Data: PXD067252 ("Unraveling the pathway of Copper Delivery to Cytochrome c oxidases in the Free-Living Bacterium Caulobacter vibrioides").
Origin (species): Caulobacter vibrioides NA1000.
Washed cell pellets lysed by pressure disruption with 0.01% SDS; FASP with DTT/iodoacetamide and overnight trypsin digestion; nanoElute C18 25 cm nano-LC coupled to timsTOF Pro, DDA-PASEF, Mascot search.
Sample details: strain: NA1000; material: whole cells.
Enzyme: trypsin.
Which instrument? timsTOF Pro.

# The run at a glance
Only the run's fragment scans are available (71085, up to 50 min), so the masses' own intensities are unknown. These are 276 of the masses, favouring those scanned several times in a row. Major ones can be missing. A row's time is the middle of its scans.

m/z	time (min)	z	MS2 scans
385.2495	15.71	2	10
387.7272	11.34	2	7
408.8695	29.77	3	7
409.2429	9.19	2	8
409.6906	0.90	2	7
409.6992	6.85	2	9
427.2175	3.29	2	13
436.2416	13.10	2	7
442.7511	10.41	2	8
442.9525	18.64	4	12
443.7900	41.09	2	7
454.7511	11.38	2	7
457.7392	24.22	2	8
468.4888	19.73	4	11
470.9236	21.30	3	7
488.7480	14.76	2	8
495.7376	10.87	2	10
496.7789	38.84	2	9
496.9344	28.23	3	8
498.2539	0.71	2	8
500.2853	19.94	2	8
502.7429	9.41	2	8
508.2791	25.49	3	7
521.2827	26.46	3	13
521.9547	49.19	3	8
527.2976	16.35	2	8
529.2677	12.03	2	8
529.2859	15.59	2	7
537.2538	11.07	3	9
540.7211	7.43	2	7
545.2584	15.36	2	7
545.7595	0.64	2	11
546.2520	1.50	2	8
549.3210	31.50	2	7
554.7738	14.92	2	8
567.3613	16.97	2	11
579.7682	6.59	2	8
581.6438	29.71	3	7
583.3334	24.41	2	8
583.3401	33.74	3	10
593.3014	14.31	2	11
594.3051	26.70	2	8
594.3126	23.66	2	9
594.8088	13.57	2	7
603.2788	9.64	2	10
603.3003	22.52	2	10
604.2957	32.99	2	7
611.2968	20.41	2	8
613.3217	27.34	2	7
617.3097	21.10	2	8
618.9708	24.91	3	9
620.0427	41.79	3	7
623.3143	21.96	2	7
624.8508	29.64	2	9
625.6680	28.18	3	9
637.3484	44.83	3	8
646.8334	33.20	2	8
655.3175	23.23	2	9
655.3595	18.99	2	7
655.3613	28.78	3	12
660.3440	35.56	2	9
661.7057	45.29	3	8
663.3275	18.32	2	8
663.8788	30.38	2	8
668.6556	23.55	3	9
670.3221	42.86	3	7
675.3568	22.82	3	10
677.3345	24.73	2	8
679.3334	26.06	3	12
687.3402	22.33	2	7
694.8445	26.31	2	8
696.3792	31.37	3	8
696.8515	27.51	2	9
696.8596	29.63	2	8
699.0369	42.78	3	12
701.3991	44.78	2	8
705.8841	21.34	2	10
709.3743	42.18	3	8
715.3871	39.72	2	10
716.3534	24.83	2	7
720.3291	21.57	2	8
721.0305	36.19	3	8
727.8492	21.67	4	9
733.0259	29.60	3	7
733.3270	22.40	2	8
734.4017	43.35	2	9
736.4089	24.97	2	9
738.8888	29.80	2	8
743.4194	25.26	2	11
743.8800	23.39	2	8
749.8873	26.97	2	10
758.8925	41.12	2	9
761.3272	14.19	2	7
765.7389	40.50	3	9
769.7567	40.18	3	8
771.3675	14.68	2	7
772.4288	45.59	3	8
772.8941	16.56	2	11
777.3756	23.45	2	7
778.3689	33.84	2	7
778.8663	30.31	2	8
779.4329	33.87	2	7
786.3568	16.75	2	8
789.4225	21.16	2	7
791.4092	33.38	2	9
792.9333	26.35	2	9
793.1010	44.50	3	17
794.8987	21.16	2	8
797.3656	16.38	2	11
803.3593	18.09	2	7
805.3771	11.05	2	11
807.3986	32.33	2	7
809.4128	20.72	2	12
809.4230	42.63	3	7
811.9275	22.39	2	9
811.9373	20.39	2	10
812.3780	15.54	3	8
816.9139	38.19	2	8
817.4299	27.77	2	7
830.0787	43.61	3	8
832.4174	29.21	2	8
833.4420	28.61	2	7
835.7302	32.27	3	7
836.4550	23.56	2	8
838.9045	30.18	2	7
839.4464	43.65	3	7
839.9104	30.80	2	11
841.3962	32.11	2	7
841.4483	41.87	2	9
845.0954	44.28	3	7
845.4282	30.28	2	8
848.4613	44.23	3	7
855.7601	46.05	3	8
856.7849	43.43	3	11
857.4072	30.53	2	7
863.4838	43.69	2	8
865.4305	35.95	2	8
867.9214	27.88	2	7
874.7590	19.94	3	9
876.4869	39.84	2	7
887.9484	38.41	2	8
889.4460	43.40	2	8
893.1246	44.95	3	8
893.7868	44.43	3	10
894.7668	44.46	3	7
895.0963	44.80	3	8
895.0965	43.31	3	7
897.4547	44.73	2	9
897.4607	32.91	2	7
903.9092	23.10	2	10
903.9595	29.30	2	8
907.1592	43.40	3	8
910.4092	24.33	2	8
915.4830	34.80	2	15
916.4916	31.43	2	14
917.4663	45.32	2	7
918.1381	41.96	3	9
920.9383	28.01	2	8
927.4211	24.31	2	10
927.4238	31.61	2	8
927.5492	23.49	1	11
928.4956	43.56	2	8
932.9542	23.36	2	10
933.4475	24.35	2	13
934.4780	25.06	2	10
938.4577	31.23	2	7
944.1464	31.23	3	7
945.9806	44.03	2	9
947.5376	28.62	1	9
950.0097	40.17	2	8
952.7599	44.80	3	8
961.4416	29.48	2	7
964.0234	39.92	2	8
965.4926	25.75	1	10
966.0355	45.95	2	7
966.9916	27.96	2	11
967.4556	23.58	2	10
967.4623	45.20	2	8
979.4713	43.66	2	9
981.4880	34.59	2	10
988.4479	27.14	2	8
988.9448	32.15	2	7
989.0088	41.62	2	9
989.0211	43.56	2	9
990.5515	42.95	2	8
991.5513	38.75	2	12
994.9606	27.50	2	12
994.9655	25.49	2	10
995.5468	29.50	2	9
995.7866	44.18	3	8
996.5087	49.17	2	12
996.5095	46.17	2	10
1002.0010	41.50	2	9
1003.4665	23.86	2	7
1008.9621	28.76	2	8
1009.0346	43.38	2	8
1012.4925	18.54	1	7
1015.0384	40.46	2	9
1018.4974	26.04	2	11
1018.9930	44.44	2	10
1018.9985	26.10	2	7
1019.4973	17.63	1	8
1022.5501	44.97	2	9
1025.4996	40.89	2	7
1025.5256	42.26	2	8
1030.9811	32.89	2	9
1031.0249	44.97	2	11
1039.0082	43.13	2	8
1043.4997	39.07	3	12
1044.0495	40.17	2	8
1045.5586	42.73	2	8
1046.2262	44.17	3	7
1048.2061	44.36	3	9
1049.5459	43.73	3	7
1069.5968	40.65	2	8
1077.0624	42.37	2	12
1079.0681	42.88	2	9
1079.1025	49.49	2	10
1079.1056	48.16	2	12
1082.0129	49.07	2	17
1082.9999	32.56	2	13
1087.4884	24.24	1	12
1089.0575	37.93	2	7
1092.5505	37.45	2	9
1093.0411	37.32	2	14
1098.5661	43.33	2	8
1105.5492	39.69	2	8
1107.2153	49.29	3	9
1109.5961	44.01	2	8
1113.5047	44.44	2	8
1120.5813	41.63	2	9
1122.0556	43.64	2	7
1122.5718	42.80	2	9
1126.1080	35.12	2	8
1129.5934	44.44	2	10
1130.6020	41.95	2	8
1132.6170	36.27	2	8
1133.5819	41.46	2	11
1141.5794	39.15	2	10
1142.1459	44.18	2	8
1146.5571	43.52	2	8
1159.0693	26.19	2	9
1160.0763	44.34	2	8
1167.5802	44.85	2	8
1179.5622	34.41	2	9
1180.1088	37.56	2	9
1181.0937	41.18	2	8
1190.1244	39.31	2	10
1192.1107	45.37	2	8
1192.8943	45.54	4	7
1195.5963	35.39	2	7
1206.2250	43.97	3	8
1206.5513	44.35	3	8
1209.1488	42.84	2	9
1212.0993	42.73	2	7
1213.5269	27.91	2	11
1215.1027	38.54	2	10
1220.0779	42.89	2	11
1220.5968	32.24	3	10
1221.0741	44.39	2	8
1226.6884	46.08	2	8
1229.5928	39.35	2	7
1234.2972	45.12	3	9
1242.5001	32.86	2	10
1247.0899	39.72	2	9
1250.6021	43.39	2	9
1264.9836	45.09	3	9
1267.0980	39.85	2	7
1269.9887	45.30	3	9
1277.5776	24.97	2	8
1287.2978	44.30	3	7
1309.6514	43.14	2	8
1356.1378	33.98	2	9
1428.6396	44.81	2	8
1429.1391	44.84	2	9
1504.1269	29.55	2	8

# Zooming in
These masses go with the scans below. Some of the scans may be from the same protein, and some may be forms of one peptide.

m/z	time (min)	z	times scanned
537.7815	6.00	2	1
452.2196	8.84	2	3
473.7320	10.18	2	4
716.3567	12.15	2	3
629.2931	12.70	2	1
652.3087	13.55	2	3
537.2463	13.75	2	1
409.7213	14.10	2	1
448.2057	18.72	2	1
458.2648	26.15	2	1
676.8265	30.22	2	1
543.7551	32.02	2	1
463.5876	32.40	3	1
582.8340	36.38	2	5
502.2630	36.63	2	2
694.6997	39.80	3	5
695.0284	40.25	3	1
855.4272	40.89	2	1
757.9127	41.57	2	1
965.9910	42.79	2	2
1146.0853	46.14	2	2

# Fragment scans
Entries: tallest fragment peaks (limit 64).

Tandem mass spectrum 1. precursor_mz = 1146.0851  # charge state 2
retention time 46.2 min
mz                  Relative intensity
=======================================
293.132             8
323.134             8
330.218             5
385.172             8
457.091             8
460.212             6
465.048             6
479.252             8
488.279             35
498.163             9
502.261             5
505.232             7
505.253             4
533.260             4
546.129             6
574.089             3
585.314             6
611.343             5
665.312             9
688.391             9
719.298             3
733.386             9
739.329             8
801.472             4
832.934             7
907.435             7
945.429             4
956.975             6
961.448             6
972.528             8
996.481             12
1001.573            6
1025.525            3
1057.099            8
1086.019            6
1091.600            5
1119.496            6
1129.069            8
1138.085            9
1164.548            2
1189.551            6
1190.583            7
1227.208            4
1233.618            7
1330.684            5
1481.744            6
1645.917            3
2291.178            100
Interpretation: YQGGVGVNWDITEALSLGVNAK [very likely]
Marked peaks: 488.279: y(5); 688.391: y(7); 801.472: y(8); 1001.573: y(10); 1330.684: y(13); 505.232: b(5); 961.448: b(9); 1189.551: b(11)

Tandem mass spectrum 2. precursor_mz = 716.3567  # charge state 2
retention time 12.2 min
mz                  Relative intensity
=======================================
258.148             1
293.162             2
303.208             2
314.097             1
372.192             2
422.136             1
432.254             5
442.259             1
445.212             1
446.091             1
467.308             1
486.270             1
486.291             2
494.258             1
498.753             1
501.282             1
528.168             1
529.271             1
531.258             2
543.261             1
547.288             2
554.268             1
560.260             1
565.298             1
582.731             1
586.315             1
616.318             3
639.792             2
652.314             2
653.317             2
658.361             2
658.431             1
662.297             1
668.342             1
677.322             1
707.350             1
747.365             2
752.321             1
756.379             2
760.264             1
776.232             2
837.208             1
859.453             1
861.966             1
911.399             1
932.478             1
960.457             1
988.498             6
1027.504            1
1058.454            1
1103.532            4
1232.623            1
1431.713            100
Interpretation: AEKDGAIAEDERK [near certain]
Marked peaks: 303.208: y(2); 432.254: y(3); 547.288: y(4); 747.365: y(6); 988.498: y(9); 1103.532: y(10); 616.318: y(11)²⁺; 756.379: b(8); 529.271: y(4)-H2O; 543.261: y(10)-H2O²⁺; 554.268: b(6)-H2O; 707.350: prec-H2O²⁺; 1431.713: prec

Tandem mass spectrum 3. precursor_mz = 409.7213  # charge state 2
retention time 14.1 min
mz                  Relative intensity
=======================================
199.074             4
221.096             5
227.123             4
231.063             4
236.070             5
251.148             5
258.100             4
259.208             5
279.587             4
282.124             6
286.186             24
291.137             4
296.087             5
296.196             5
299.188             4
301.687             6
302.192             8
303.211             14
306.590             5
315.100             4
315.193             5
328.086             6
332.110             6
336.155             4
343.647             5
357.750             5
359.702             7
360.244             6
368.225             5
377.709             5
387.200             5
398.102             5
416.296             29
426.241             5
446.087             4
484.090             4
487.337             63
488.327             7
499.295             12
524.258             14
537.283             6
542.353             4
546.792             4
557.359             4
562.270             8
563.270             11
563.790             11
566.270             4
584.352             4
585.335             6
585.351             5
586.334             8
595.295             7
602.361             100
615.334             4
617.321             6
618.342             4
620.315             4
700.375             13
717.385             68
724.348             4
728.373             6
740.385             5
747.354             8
Interpretation: TDDAIKR [near certain]
Marked peaks: 303.211: y(2); 416.296: y(3); 487.337: y(4); 602.361: y(5); 301.687: y(5)²⁺; 717.385: y(6); 332.110: b(3); 286.186: y(2)-NH3; 584.352: y(5)-H2O; 585.335: y(5)-NH3; 700.375: y(6)-NH3; 199.074: b(2)-H2O; 231.063: int DD

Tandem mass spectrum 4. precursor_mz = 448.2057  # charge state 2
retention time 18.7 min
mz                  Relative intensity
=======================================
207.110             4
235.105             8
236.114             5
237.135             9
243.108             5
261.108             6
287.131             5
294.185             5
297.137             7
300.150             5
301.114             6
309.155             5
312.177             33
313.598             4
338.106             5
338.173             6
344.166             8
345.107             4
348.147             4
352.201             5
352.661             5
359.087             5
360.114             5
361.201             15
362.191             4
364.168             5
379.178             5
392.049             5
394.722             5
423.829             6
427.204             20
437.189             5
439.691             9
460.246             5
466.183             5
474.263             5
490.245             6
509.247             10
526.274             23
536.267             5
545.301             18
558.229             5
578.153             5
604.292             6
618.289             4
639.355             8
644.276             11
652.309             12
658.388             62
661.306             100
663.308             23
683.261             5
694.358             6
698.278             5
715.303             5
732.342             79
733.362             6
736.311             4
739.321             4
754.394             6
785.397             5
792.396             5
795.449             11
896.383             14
Interpretation: YAGNEWR [near certain]
Marked peaks: 361.201: y(2); 490.245: y(3); 604.292: y(4); 661.306: y(5); 732.342: y(6); 235.105: b(2); 344.166: y(2)-NH3; 644.276: y(5)-NH3; 715.303: y(6)-NH3; 207.110: a(2); 439.691: prec-NH3²⁺; 243.108: int AGN; 301.114: int GNE

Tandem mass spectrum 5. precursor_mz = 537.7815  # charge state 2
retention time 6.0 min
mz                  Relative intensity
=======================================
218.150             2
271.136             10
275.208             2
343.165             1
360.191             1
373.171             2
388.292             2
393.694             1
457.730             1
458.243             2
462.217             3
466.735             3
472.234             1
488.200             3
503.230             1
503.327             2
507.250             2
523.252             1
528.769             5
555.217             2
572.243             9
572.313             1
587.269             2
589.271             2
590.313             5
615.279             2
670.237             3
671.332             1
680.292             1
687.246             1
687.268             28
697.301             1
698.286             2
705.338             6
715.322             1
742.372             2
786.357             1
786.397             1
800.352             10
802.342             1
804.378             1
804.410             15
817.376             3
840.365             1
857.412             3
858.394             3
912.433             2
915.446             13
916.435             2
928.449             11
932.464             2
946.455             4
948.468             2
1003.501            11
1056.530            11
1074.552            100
Interpretation: RDANDDLKK [near certain]
Marked peaks: 275.208: y(2); 388.292: y(3); 572.243: b(5); 687.268: b(6); 800.352: b(7); 928.449: b(8); 786.397: y(7)-NH3; 555.217: b(5)-NH3; 670.237: b(6)-NH3; 1074.552: prec
Probably co-isolated: AAQVDKEDAK, 2+, precursor 537.78. Ions: 218.150: y(2); 462.217: y(4); 590.313: y(5); 705.338: y(6); 742.372: b(7); 804.410: y(7); 932.464: y(8); 1003.501: y(9)

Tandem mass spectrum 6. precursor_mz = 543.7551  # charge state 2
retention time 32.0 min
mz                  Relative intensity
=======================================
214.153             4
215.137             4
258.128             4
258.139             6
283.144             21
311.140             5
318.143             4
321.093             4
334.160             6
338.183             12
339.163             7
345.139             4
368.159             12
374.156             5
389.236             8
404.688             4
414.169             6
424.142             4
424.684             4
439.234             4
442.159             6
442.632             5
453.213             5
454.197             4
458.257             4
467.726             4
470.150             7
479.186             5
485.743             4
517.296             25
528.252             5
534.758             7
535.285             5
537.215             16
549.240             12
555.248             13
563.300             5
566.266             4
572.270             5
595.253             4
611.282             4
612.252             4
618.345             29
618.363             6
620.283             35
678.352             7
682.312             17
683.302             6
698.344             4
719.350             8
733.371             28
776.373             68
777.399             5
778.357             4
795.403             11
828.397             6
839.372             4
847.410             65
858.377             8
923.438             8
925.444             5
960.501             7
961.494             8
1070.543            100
Interpretation: YFGVAGMADR [near certain]
Marked peaks: 549.240: y(5); 620.283: y(6); 719.350: y(7); 776.373: y(8); 923.438: y(9); 311.140: b(2); 368.159: b(3); 453.213: y(9)-H2O²⁺; 283.144: a(2); 534.758: prec-H2O²⁺

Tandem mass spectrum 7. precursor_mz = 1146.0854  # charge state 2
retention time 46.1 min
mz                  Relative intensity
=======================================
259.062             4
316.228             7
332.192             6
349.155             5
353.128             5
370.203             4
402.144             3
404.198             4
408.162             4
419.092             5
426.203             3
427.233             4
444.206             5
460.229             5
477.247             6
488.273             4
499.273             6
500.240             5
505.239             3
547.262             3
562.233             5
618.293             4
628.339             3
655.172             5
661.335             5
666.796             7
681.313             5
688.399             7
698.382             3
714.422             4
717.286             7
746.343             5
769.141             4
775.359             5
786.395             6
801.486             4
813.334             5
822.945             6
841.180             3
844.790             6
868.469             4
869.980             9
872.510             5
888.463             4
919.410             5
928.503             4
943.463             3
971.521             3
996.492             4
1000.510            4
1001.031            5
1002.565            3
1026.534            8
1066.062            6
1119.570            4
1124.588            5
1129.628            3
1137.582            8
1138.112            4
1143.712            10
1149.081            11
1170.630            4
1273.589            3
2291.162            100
The same precursor as scan 1 and at about the same time. The peaks in common include scan 1's b(5), y(5), y(7) and y(8).
Interpretation: YQGGVGVNWDITEALSLGVNAK [very likely]
Marked peaks: 332.192: y(3); 488.273: y(5); 688.399: y(7); 801.486: y(8); 872.510: y(9); 1000.510: y(20)²⁺; 349.155: b(3); 505.239: b(5); 661.335: b(7); 775.359: b(8); 1273.589: b(12)-NH3; 477.247: a(5); 1137.582: prec-NH3²⁺; 2291.162: prec

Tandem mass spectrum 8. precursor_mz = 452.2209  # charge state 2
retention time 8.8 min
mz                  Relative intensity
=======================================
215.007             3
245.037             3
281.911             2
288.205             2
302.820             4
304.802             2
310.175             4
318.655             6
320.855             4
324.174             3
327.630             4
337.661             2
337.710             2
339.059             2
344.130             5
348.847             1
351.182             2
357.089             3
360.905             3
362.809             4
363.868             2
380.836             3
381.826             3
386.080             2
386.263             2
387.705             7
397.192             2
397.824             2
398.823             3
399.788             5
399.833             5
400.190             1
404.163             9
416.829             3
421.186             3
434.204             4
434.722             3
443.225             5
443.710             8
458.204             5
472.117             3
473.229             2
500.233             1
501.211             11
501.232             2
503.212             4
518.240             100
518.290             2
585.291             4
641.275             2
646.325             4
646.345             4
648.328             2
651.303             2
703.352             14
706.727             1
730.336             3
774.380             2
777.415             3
Interpretation: EAGKPMDR [near certain]
Marked peaks: 421.186: y(3); 518.240: y(4); 646.325: y(5); 703.352: y(6); 774.380: y(7); 387.705: y(7)²⁺; 404.163: y(3)-NH3; 500.233: y(4)-H2O; 501.211: y(4)-NH3; 443.225: prec-H2O²⁺; 443.710: prec-NH3²⁺

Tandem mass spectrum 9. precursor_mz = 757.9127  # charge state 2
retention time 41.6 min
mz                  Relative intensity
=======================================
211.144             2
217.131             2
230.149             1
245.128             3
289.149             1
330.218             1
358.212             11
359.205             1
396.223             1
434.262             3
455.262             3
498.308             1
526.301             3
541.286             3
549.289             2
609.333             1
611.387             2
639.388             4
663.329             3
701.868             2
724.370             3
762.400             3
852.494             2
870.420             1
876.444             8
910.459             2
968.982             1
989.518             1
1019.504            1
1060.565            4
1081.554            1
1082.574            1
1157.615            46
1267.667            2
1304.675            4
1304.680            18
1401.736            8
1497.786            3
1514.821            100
Interpretation: no peptide assigned

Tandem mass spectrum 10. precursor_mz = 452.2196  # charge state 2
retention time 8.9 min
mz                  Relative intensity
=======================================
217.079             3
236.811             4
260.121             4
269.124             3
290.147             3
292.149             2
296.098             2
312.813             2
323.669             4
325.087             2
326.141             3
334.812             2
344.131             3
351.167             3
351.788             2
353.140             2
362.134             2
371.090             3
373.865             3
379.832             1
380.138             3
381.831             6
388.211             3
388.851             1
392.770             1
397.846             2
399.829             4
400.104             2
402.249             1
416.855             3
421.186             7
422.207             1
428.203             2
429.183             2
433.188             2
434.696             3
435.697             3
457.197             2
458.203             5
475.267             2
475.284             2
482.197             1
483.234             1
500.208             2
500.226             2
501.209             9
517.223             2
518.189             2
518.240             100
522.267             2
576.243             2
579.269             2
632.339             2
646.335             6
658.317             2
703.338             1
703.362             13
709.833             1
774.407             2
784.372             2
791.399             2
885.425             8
Same precursor as scan 8 and at about the same time. Recurring here: that scan's y(3), y(4), y(5) and y(6).
Interpretation: EAGKPMDR [near certain]
Marked peaks: 290.147: y(2); 421.186: y(3); 518.240: y(4); 646.335: y(5); 323.669: y(5)²⁺; 703.362: y(6); 774.407: y(7); 500.226: y(4)-H2O; 501.209: y(4)-NH3; 344.131: int PMD

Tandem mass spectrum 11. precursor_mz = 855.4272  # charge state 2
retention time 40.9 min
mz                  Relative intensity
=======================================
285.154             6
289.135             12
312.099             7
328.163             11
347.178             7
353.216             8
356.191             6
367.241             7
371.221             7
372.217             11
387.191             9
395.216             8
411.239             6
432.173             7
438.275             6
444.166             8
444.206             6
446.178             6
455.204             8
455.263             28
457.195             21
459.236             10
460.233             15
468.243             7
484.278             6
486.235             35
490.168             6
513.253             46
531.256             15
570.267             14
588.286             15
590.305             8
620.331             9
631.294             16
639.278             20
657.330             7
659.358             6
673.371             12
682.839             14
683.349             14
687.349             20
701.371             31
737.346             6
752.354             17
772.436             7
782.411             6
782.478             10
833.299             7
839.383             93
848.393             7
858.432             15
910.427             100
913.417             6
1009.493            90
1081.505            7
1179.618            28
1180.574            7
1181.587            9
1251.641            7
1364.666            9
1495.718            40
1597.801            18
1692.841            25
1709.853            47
Interpretation: LTMGGAGLVASIDDYAR [near certain]
Marked peaks: 639.278: y(5); 752.354: y(6); 839.383: y(7); 910.427: y(8); 1009.493: y(9); 1179.618: y(11); 590.305: y(11)²⁺; 1364.666: y(14); 682.839: y(14)²⁺; 1495.718: y(15); 531.256: b(6); 588.286: b(7); 701.371: b(8); 328.163: b(3)-H2O; 513.253: b(6)-H2O; 570.267: b(7)-H2O; 683.349: b(8)-H2O; 782.411: b(9)-H2O; 673.371: a(8); 1709.853: prec

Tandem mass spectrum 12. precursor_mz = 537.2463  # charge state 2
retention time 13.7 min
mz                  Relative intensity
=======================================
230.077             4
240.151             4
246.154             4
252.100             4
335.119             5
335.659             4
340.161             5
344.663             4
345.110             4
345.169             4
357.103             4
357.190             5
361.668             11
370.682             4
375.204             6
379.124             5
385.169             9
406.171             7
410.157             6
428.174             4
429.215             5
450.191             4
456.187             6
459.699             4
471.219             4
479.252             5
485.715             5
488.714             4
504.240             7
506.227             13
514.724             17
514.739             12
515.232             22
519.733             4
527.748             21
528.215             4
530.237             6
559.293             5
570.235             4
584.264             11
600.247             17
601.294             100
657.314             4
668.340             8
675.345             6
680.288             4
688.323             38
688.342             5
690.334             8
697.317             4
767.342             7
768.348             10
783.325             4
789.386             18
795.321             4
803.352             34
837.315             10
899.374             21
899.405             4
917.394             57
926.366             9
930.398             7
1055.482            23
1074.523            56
Interpretation: GVNDSPEEAR [near certain]
Marked peaks: 246.154: y(2); 504.240: y(4); 601.294: y(5); 688.323: y(6); 344.663: y(6)²⁺; 803.352: y(7); 917.394: y(8); 899.374: b(9); 357.190: y(3)-H2O; 584.264: y(5)-NH3; 335.659: y(6)-H2O²⁺; 450.191: y(8)-H2O²⁺; 230.077: int ND

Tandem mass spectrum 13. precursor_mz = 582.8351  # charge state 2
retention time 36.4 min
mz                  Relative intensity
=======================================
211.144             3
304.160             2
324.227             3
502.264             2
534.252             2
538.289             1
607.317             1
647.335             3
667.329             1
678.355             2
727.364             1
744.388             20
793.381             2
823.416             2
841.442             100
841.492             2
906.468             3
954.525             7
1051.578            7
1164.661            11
Interpretation: IPIPPLTEER [near certain]
Marked peaks: 304.160: y(2); 534.252: y(4); 647.335: y(5); 744.388: y(6); 841.442: y(7); 954.525: y(8); 1051.578: y(9); 211.144: b(2); 324.227: b(3); 727.364: y(6)-NH3; 1164.661: prec; 538.289: int PPLTE; 667.329: int PPLTEE
Probably co-isolated: YPLDAFGVER, 2+, precursor 583.79. Ions: 607.317: y(5); 678.355: y(6); 793.381: y(7); 906.468: y(8)

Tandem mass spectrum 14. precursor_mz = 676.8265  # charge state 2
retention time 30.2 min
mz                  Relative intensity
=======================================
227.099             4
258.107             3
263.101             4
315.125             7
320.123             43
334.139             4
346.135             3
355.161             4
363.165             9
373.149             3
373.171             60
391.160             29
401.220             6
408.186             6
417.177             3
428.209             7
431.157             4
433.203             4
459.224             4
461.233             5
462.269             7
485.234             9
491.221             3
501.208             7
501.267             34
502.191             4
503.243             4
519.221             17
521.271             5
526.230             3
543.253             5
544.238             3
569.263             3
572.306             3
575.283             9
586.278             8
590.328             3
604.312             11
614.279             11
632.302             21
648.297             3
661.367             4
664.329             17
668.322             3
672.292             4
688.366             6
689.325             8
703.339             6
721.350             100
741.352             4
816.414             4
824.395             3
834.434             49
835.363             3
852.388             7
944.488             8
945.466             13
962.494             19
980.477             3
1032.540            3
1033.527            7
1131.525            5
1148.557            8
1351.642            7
Interpretation: GFDAQLGYKPEQ [near certain]
Marked peaks: 373.171: y(3); 501.267: y(4); 664.329: y(5); 721.350: y(6); 834.434: y(7); 962.494: y(8); 1033.527: y(9); 1148.557: y(10); 320.123: b(3); 391.160: b(4); 519.221: b(5); 632.302: b(6); 689.325: b(7); 852.388: b(8); 980.477: b(9); 258.107: y(2)-H2O; 355.161: y(3)-H2O; 703.339: y(6)-H2O; 944.488: y(8)-H2O; 945.466: y(8)-NH3; 1131.525: y(10)-NH3; 373.149: b(4)-H2O; 501.208: b(5)-H2O; 502.191: b(5)-NH3; 672.292: b(7)-NH3; 835.363: b(8)-NH3; 363.165: a(4); 491.221: a(5); 604.312: a(6); 824.395: a(8); 263.101: int FD; 334.139: int FDA; 462.269: int LGYK

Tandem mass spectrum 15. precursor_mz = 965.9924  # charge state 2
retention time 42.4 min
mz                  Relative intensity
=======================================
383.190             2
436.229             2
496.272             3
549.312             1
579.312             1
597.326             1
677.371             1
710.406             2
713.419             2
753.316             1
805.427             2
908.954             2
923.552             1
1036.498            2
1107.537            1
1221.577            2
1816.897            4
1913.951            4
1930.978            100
Interpretation: LPGDITLNAC(cam)AQQLFGGR [very likely]
Marked peaks: 436.229: y(4); 549.312: y(5); 677.371: y(6); 805.427: y(7); 1036.498: y(9); 1107.537: y(10); 1221.577: y(11); 383.190: b(4); 496.272: b(5); 597.326: b(6); 710.406: b(7); 579.312: b(6)-H2O; 1930.978: prec

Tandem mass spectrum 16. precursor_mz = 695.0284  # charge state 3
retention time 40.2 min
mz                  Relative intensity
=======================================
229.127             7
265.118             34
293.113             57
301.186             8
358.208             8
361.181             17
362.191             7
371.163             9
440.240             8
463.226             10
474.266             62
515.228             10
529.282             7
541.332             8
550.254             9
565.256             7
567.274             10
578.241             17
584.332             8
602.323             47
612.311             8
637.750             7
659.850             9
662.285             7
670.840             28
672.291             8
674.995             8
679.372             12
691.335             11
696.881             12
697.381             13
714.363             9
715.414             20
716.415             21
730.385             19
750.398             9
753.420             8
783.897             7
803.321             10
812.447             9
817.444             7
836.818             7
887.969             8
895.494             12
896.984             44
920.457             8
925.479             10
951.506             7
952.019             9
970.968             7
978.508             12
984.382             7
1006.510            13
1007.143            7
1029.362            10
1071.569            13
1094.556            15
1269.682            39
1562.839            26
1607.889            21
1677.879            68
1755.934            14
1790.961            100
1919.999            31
Interpretation: YELDGLGLKDTYLQIN(deam)AR [very likely]
Marked peaks: 361.181: y(3); 474.266: y(4); 602.323: y(5); 715.414: y(6); 358.208: y(6)²⁺; 1094.556: y(9); 696.881: y(12)²⁺; 753.420: y(13)²⁺; 1562.839: y(14); 1677.879: y(15); 1790.961: y(16); 1919.999: y(17); 293.113: b(2); 578.241: b(5); 691.335: b(6); 229.127: y(2)-NH3; 659.850: y(11)-NH3²⁺; 951.506: y(17)-H2O²⁺; 265.118: a(2); 550.254: a(5); 697.381: y(12)²⁺ iso1

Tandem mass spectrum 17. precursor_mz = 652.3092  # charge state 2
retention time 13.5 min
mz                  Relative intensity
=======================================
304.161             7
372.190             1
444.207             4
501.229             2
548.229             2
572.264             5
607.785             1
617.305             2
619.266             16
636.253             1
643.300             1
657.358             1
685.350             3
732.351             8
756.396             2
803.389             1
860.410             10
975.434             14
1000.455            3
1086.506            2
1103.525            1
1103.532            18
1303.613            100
Compared with scan 2, the neutral mass is about 128.10 Da lighter. Moved by the same mass: scan 2's y(3) to 304.161 (y(2) here), y(6) to 619.266 (y(5) here), y(9) to 860.410 (y(8) here), y(10) to 975.434 (y(9) here).
Interpretation: AEKDGAIAEDER [near certain]
Marked peaks: 304.161: y(2); 548.229: y(4); 619.266: y(5); 732.351: y(6); 803.389: y(7); 860.410: y(8); 975.434: y(9); 1103.532: y(10); 444.207: b(4); 501.229: b(5); 572.264: b(6); 685.350: b(7); 1000.455: b(10); 1086.506: y(10)-NH3; 607.785: y(11)-H2O²⁺; 657.358: a(7); 643.300: prec-H2O²⁺; 1303.613: prec; 372.190: int KDGA

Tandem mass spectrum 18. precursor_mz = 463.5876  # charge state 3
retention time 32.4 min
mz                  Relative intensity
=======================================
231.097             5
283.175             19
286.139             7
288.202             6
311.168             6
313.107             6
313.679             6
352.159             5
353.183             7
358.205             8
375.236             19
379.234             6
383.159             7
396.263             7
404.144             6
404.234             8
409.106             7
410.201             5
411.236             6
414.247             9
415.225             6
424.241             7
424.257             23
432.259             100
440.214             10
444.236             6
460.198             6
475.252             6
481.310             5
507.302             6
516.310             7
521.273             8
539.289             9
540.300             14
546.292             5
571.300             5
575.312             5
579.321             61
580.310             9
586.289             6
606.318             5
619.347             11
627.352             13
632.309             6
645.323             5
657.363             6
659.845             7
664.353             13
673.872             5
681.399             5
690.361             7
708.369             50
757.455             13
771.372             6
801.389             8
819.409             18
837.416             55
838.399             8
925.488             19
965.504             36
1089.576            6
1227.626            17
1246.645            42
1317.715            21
Interpretation: AVS(-h2o)ALKEEFGSLR [very likely]
Marked peaks: 288.202: y(2); 375.236: y(3); 432.259: y(4); 579.321: y(5); 708.369: y(6); 837.416: y(7); 965.504: y(8); 575.312: y(10)²⁺; 1317.715: y(12); 311.168: b(4); 424.257: b(5); 681.399: b(7); 358.205: y(3)-NH3; 414.247: y(4)-H2O; 415.225: y(4)-NH3; 690.361: y(6)-H2O; 819.409: y(7)-H2O; 410.201: y(7)-H2O²⁺; 664.353: b(7)-NH3; 283.175: a(4); 396.263: a(5)

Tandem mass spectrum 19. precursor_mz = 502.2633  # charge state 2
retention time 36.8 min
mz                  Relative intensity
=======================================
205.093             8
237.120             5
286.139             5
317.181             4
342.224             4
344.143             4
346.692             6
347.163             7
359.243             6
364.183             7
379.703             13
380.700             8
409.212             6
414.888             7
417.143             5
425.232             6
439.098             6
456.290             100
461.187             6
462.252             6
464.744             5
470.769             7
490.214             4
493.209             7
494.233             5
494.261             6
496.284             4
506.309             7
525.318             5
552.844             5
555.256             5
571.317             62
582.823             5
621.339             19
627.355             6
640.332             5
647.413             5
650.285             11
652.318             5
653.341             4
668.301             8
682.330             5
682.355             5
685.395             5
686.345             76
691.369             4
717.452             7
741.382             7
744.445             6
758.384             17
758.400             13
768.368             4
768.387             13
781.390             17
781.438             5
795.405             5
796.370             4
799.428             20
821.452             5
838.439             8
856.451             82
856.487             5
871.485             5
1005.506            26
Interpretation: FGLDDPLAR [near certain]
Marked peaks: 359.243: y(3); 456.290: y(4); 571.317: y(5); 686.345: y(6); 799.428: y(7); 856.451: y(8); 205.093: b(2); 838.439: y(8)-H2O; 286.139: int GLD; 344.143: int LDD

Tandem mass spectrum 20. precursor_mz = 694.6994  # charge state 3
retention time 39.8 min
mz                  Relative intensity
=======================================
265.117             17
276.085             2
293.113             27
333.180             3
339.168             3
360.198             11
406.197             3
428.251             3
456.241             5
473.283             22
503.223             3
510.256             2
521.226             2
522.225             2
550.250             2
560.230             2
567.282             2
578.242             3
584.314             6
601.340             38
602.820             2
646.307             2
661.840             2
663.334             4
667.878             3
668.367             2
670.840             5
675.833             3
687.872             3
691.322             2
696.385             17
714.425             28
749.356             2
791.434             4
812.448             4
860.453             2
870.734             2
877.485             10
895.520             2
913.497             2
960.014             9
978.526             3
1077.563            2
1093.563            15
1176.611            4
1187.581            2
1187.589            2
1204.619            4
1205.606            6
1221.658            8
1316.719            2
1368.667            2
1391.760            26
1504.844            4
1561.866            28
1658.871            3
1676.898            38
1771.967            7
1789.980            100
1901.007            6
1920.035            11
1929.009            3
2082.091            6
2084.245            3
Relative to scan 16, this peptide measures about 0.99 Da lighter. Shared peaks include that scan's b(2), b(5) and b(6). Moved by the same mass: that scan's y(3) to 360.198, y(4) to 473.283, y(5) to 601.340, y(6) to 714.425, y(9) to 1093.563.
Interpretation: YELDGLGLKDTYLQINAR [near certain]
Marked peaks: 360.198: y(3); 473.283: y(4); 601.340: y(5); 714.425: y(6); 877.485: y(7); 1093.563: y(9); 1221.658: y(10); 667.878: y(11)²⁺; 1391.760: y(12); 696.385: y(12)²⁺; 1504.844: y(13); 1561.866: y(14); 1676.898: y(15); 1789.980: y(16); 960.014: y(17)²⁺; 293.113: b(2); 406.197: b(3); 521.226: b(4); 578.242: b(5); 691.322: b(6); 1205.606: b(11); 1368.667: b(12); 584.314: y(5)-NH3; 860.453: y(7)-NH3; 602.820: y(10)-NH3²⁺; 1316.719: y(11)-H2O; 687.872: y(12)-NH3²⁺; 1658.871: y(15)-H2O; 1771.967: y(16)-H2O; 1901.007: y(17)-H2O; 560.230: b(5)-H2O; 1187.589: b(11)-H2O; 675.833: b(12)-H2O²⁺; 265.117: a(2); 550.250: a(5); 663.334: a(6); 2082.091: prec

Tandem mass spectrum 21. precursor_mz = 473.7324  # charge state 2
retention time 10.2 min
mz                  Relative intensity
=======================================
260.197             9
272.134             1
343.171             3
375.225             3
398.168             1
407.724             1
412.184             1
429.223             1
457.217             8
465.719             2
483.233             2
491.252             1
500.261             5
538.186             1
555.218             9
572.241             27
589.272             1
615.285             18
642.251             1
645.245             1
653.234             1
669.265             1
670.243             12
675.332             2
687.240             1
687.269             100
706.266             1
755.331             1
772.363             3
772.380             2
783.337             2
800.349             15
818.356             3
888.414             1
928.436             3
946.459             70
Compared with scan 5, this peptide measures about 128.10 Da lighter. Shared peaks include scan 5's b(5), b(6) and b(7). Moved by the same mass: scan 5's y(3) to 260.197 (y(2) here).
Interpretation: RDANDDLK [near certain]
Marked peaks: 260.197: y(2); 375.225: y(3); 675.332: y(6); 272.134: b(2); 343.171: b(3); 457.217: b(4); 572.241: b(5); 687.269: b(6); 800.349: b(7); 555.218: b(5)-NH3; 669.265: b(6)-H2O; 670.243: b(6)-NH3; 783.337: b(7)-NH3; 429.223: a(4); 772.363: a(7); 946.459: prec

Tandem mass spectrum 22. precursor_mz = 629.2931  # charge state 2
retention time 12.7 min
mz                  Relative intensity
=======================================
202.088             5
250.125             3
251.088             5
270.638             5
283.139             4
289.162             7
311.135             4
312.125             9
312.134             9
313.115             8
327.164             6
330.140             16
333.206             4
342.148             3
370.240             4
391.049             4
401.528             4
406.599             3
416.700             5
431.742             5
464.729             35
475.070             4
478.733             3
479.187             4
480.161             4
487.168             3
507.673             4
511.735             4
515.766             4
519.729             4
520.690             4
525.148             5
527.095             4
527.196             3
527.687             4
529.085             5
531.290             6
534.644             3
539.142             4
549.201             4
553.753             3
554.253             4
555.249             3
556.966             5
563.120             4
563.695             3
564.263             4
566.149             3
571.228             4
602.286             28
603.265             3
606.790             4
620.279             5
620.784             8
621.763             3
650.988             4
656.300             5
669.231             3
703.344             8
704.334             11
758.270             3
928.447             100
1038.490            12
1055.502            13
Interpretation: NSQPQTPSENR [very likely]
Marked peaks: 289.162: y(2); 602.286: y(5); 703.344: y(6); 928.447: y(8); 464.729: y(8)²⁺; 330.140: b(3); 555.249: b(5); 656.300: b(6); 1038.490: y(9)-H2O; 312.134: b(3)-H2O; 313.115: b(3)-NH3; 620.279: prec-H2O²⁺; 620.784: prec-NH3²⁺; 327.164: int PQT

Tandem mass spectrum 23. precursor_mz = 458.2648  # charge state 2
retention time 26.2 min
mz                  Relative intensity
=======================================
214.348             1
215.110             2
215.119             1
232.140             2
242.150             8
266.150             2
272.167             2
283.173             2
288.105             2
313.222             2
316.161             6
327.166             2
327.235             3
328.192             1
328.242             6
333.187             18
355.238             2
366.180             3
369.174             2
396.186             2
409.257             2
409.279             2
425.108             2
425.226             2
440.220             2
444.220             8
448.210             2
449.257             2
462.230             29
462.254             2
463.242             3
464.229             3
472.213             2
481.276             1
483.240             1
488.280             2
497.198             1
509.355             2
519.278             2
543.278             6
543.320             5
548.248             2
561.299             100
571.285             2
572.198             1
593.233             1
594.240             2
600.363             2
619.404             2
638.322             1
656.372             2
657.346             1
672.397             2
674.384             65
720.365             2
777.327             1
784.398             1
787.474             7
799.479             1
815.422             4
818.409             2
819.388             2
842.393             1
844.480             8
Interpretation: AGLIVETGR [near certain]
Marked peaks: 232.140: y(2); 333.187: y(3); 462.230: y(4); 561.299: y(5); 674.384: y(6); 787.474: y(7); 844.480: y(8); 242.150: b(3); 316.161: y(3)-NH3; 444.220: y(4)-H2O; 656.372: y(6)-H2O; 449.257: prec-H2O²⁺

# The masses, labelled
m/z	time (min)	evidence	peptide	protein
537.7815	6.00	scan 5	RDANDDLKK	frr
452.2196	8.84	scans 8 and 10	EAGKPMDR	Beta-lactamase family protein (A0A0H3CD04)
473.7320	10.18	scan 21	RDANDDLK	frr
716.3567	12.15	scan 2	AEKDGAIAEDERK	frr
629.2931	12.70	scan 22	NSQPQTPSENR	Beta-lactamase family protein (A0A0H3CD04)
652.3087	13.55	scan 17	AEKDGAIAEDER	frr
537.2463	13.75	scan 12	GVNDSPEEAR	rlmN
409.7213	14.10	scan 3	TDDAIKR	frr
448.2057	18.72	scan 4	YAGNEWR	Uncharacterized protein (A0A0H3C7L3)
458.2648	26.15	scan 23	AGLIVETGR	Uncharacterized protein (A0A0H3C7L3)
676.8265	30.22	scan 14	GFDAQLGYKPEQ	TonB-dependent receptor (A0A0H3C4Q2)
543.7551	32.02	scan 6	YFGVAGMADR	Beta-lactamase family protein (A0A0H3CD04)
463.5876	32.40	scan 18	AVS(-h2o)ALKEEFGSLR	frr
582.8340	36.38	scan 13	IPIPPLTEER	frr
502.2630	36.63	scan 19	FGLDDPLAR	Beta-lactamase family protein (A0A0H3CD04)
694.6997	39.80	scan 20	YELDGLGLKDTYLQINAR	TonB-dependent receptor (A0A0H3C4Q2)
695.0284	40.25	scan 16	YELDGLGLKDTYLQIN(deam)AR	TonB-dependent receptor (A0A0H3C4Q2)
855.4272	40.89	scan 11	LTMGGAGLVASIDDYAR	Beta-lactamase family protein (A0A0H3CD04)
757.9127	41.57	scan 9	unlabelled	-
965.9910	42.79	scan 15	LPGDITLNAC(cam)AQQLFGGR	Uncharacterized protein (A0A0H3C7L3)
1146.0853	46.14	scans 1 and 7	YQGGVGVNWDITEALSLGVNAK	TonB-dependent receptor (A0A0H3C4Q2)

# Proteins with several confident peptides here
- Scans 1, 7, 14, 16 and 20: 3 peptides of TonB-dependent receptor (CCNA_00210, A0A0H3C4Q2). These scans cover residues 649-660, 701-722 and 749-766 of its 803 residues.
- Scans 2, 3, 5, 13, 17, 18 and 21: 7 peptides of Ribosome-recycling factor (frr, B8GWS0). These scans cover residues 19-31, 103-112, 136-157 and 167-173 of its 188 residues.
- Scans 4, 15 and 23: 3 peptides of Uncharacterized protein (CCNA_01533, A0A0H3C7L3). These scans cover residues 46-54, 155-161 and 163-180 of its 229 residues.
- Scans 6, 8, 10, 11, 19 and 22: 5 peptides of Beta-lactamase family protein (CCNA_03743, A0A0H3CD04). These scans cover residues 125-142, 169-177, 339-355 and 411-421 of its 479 residues.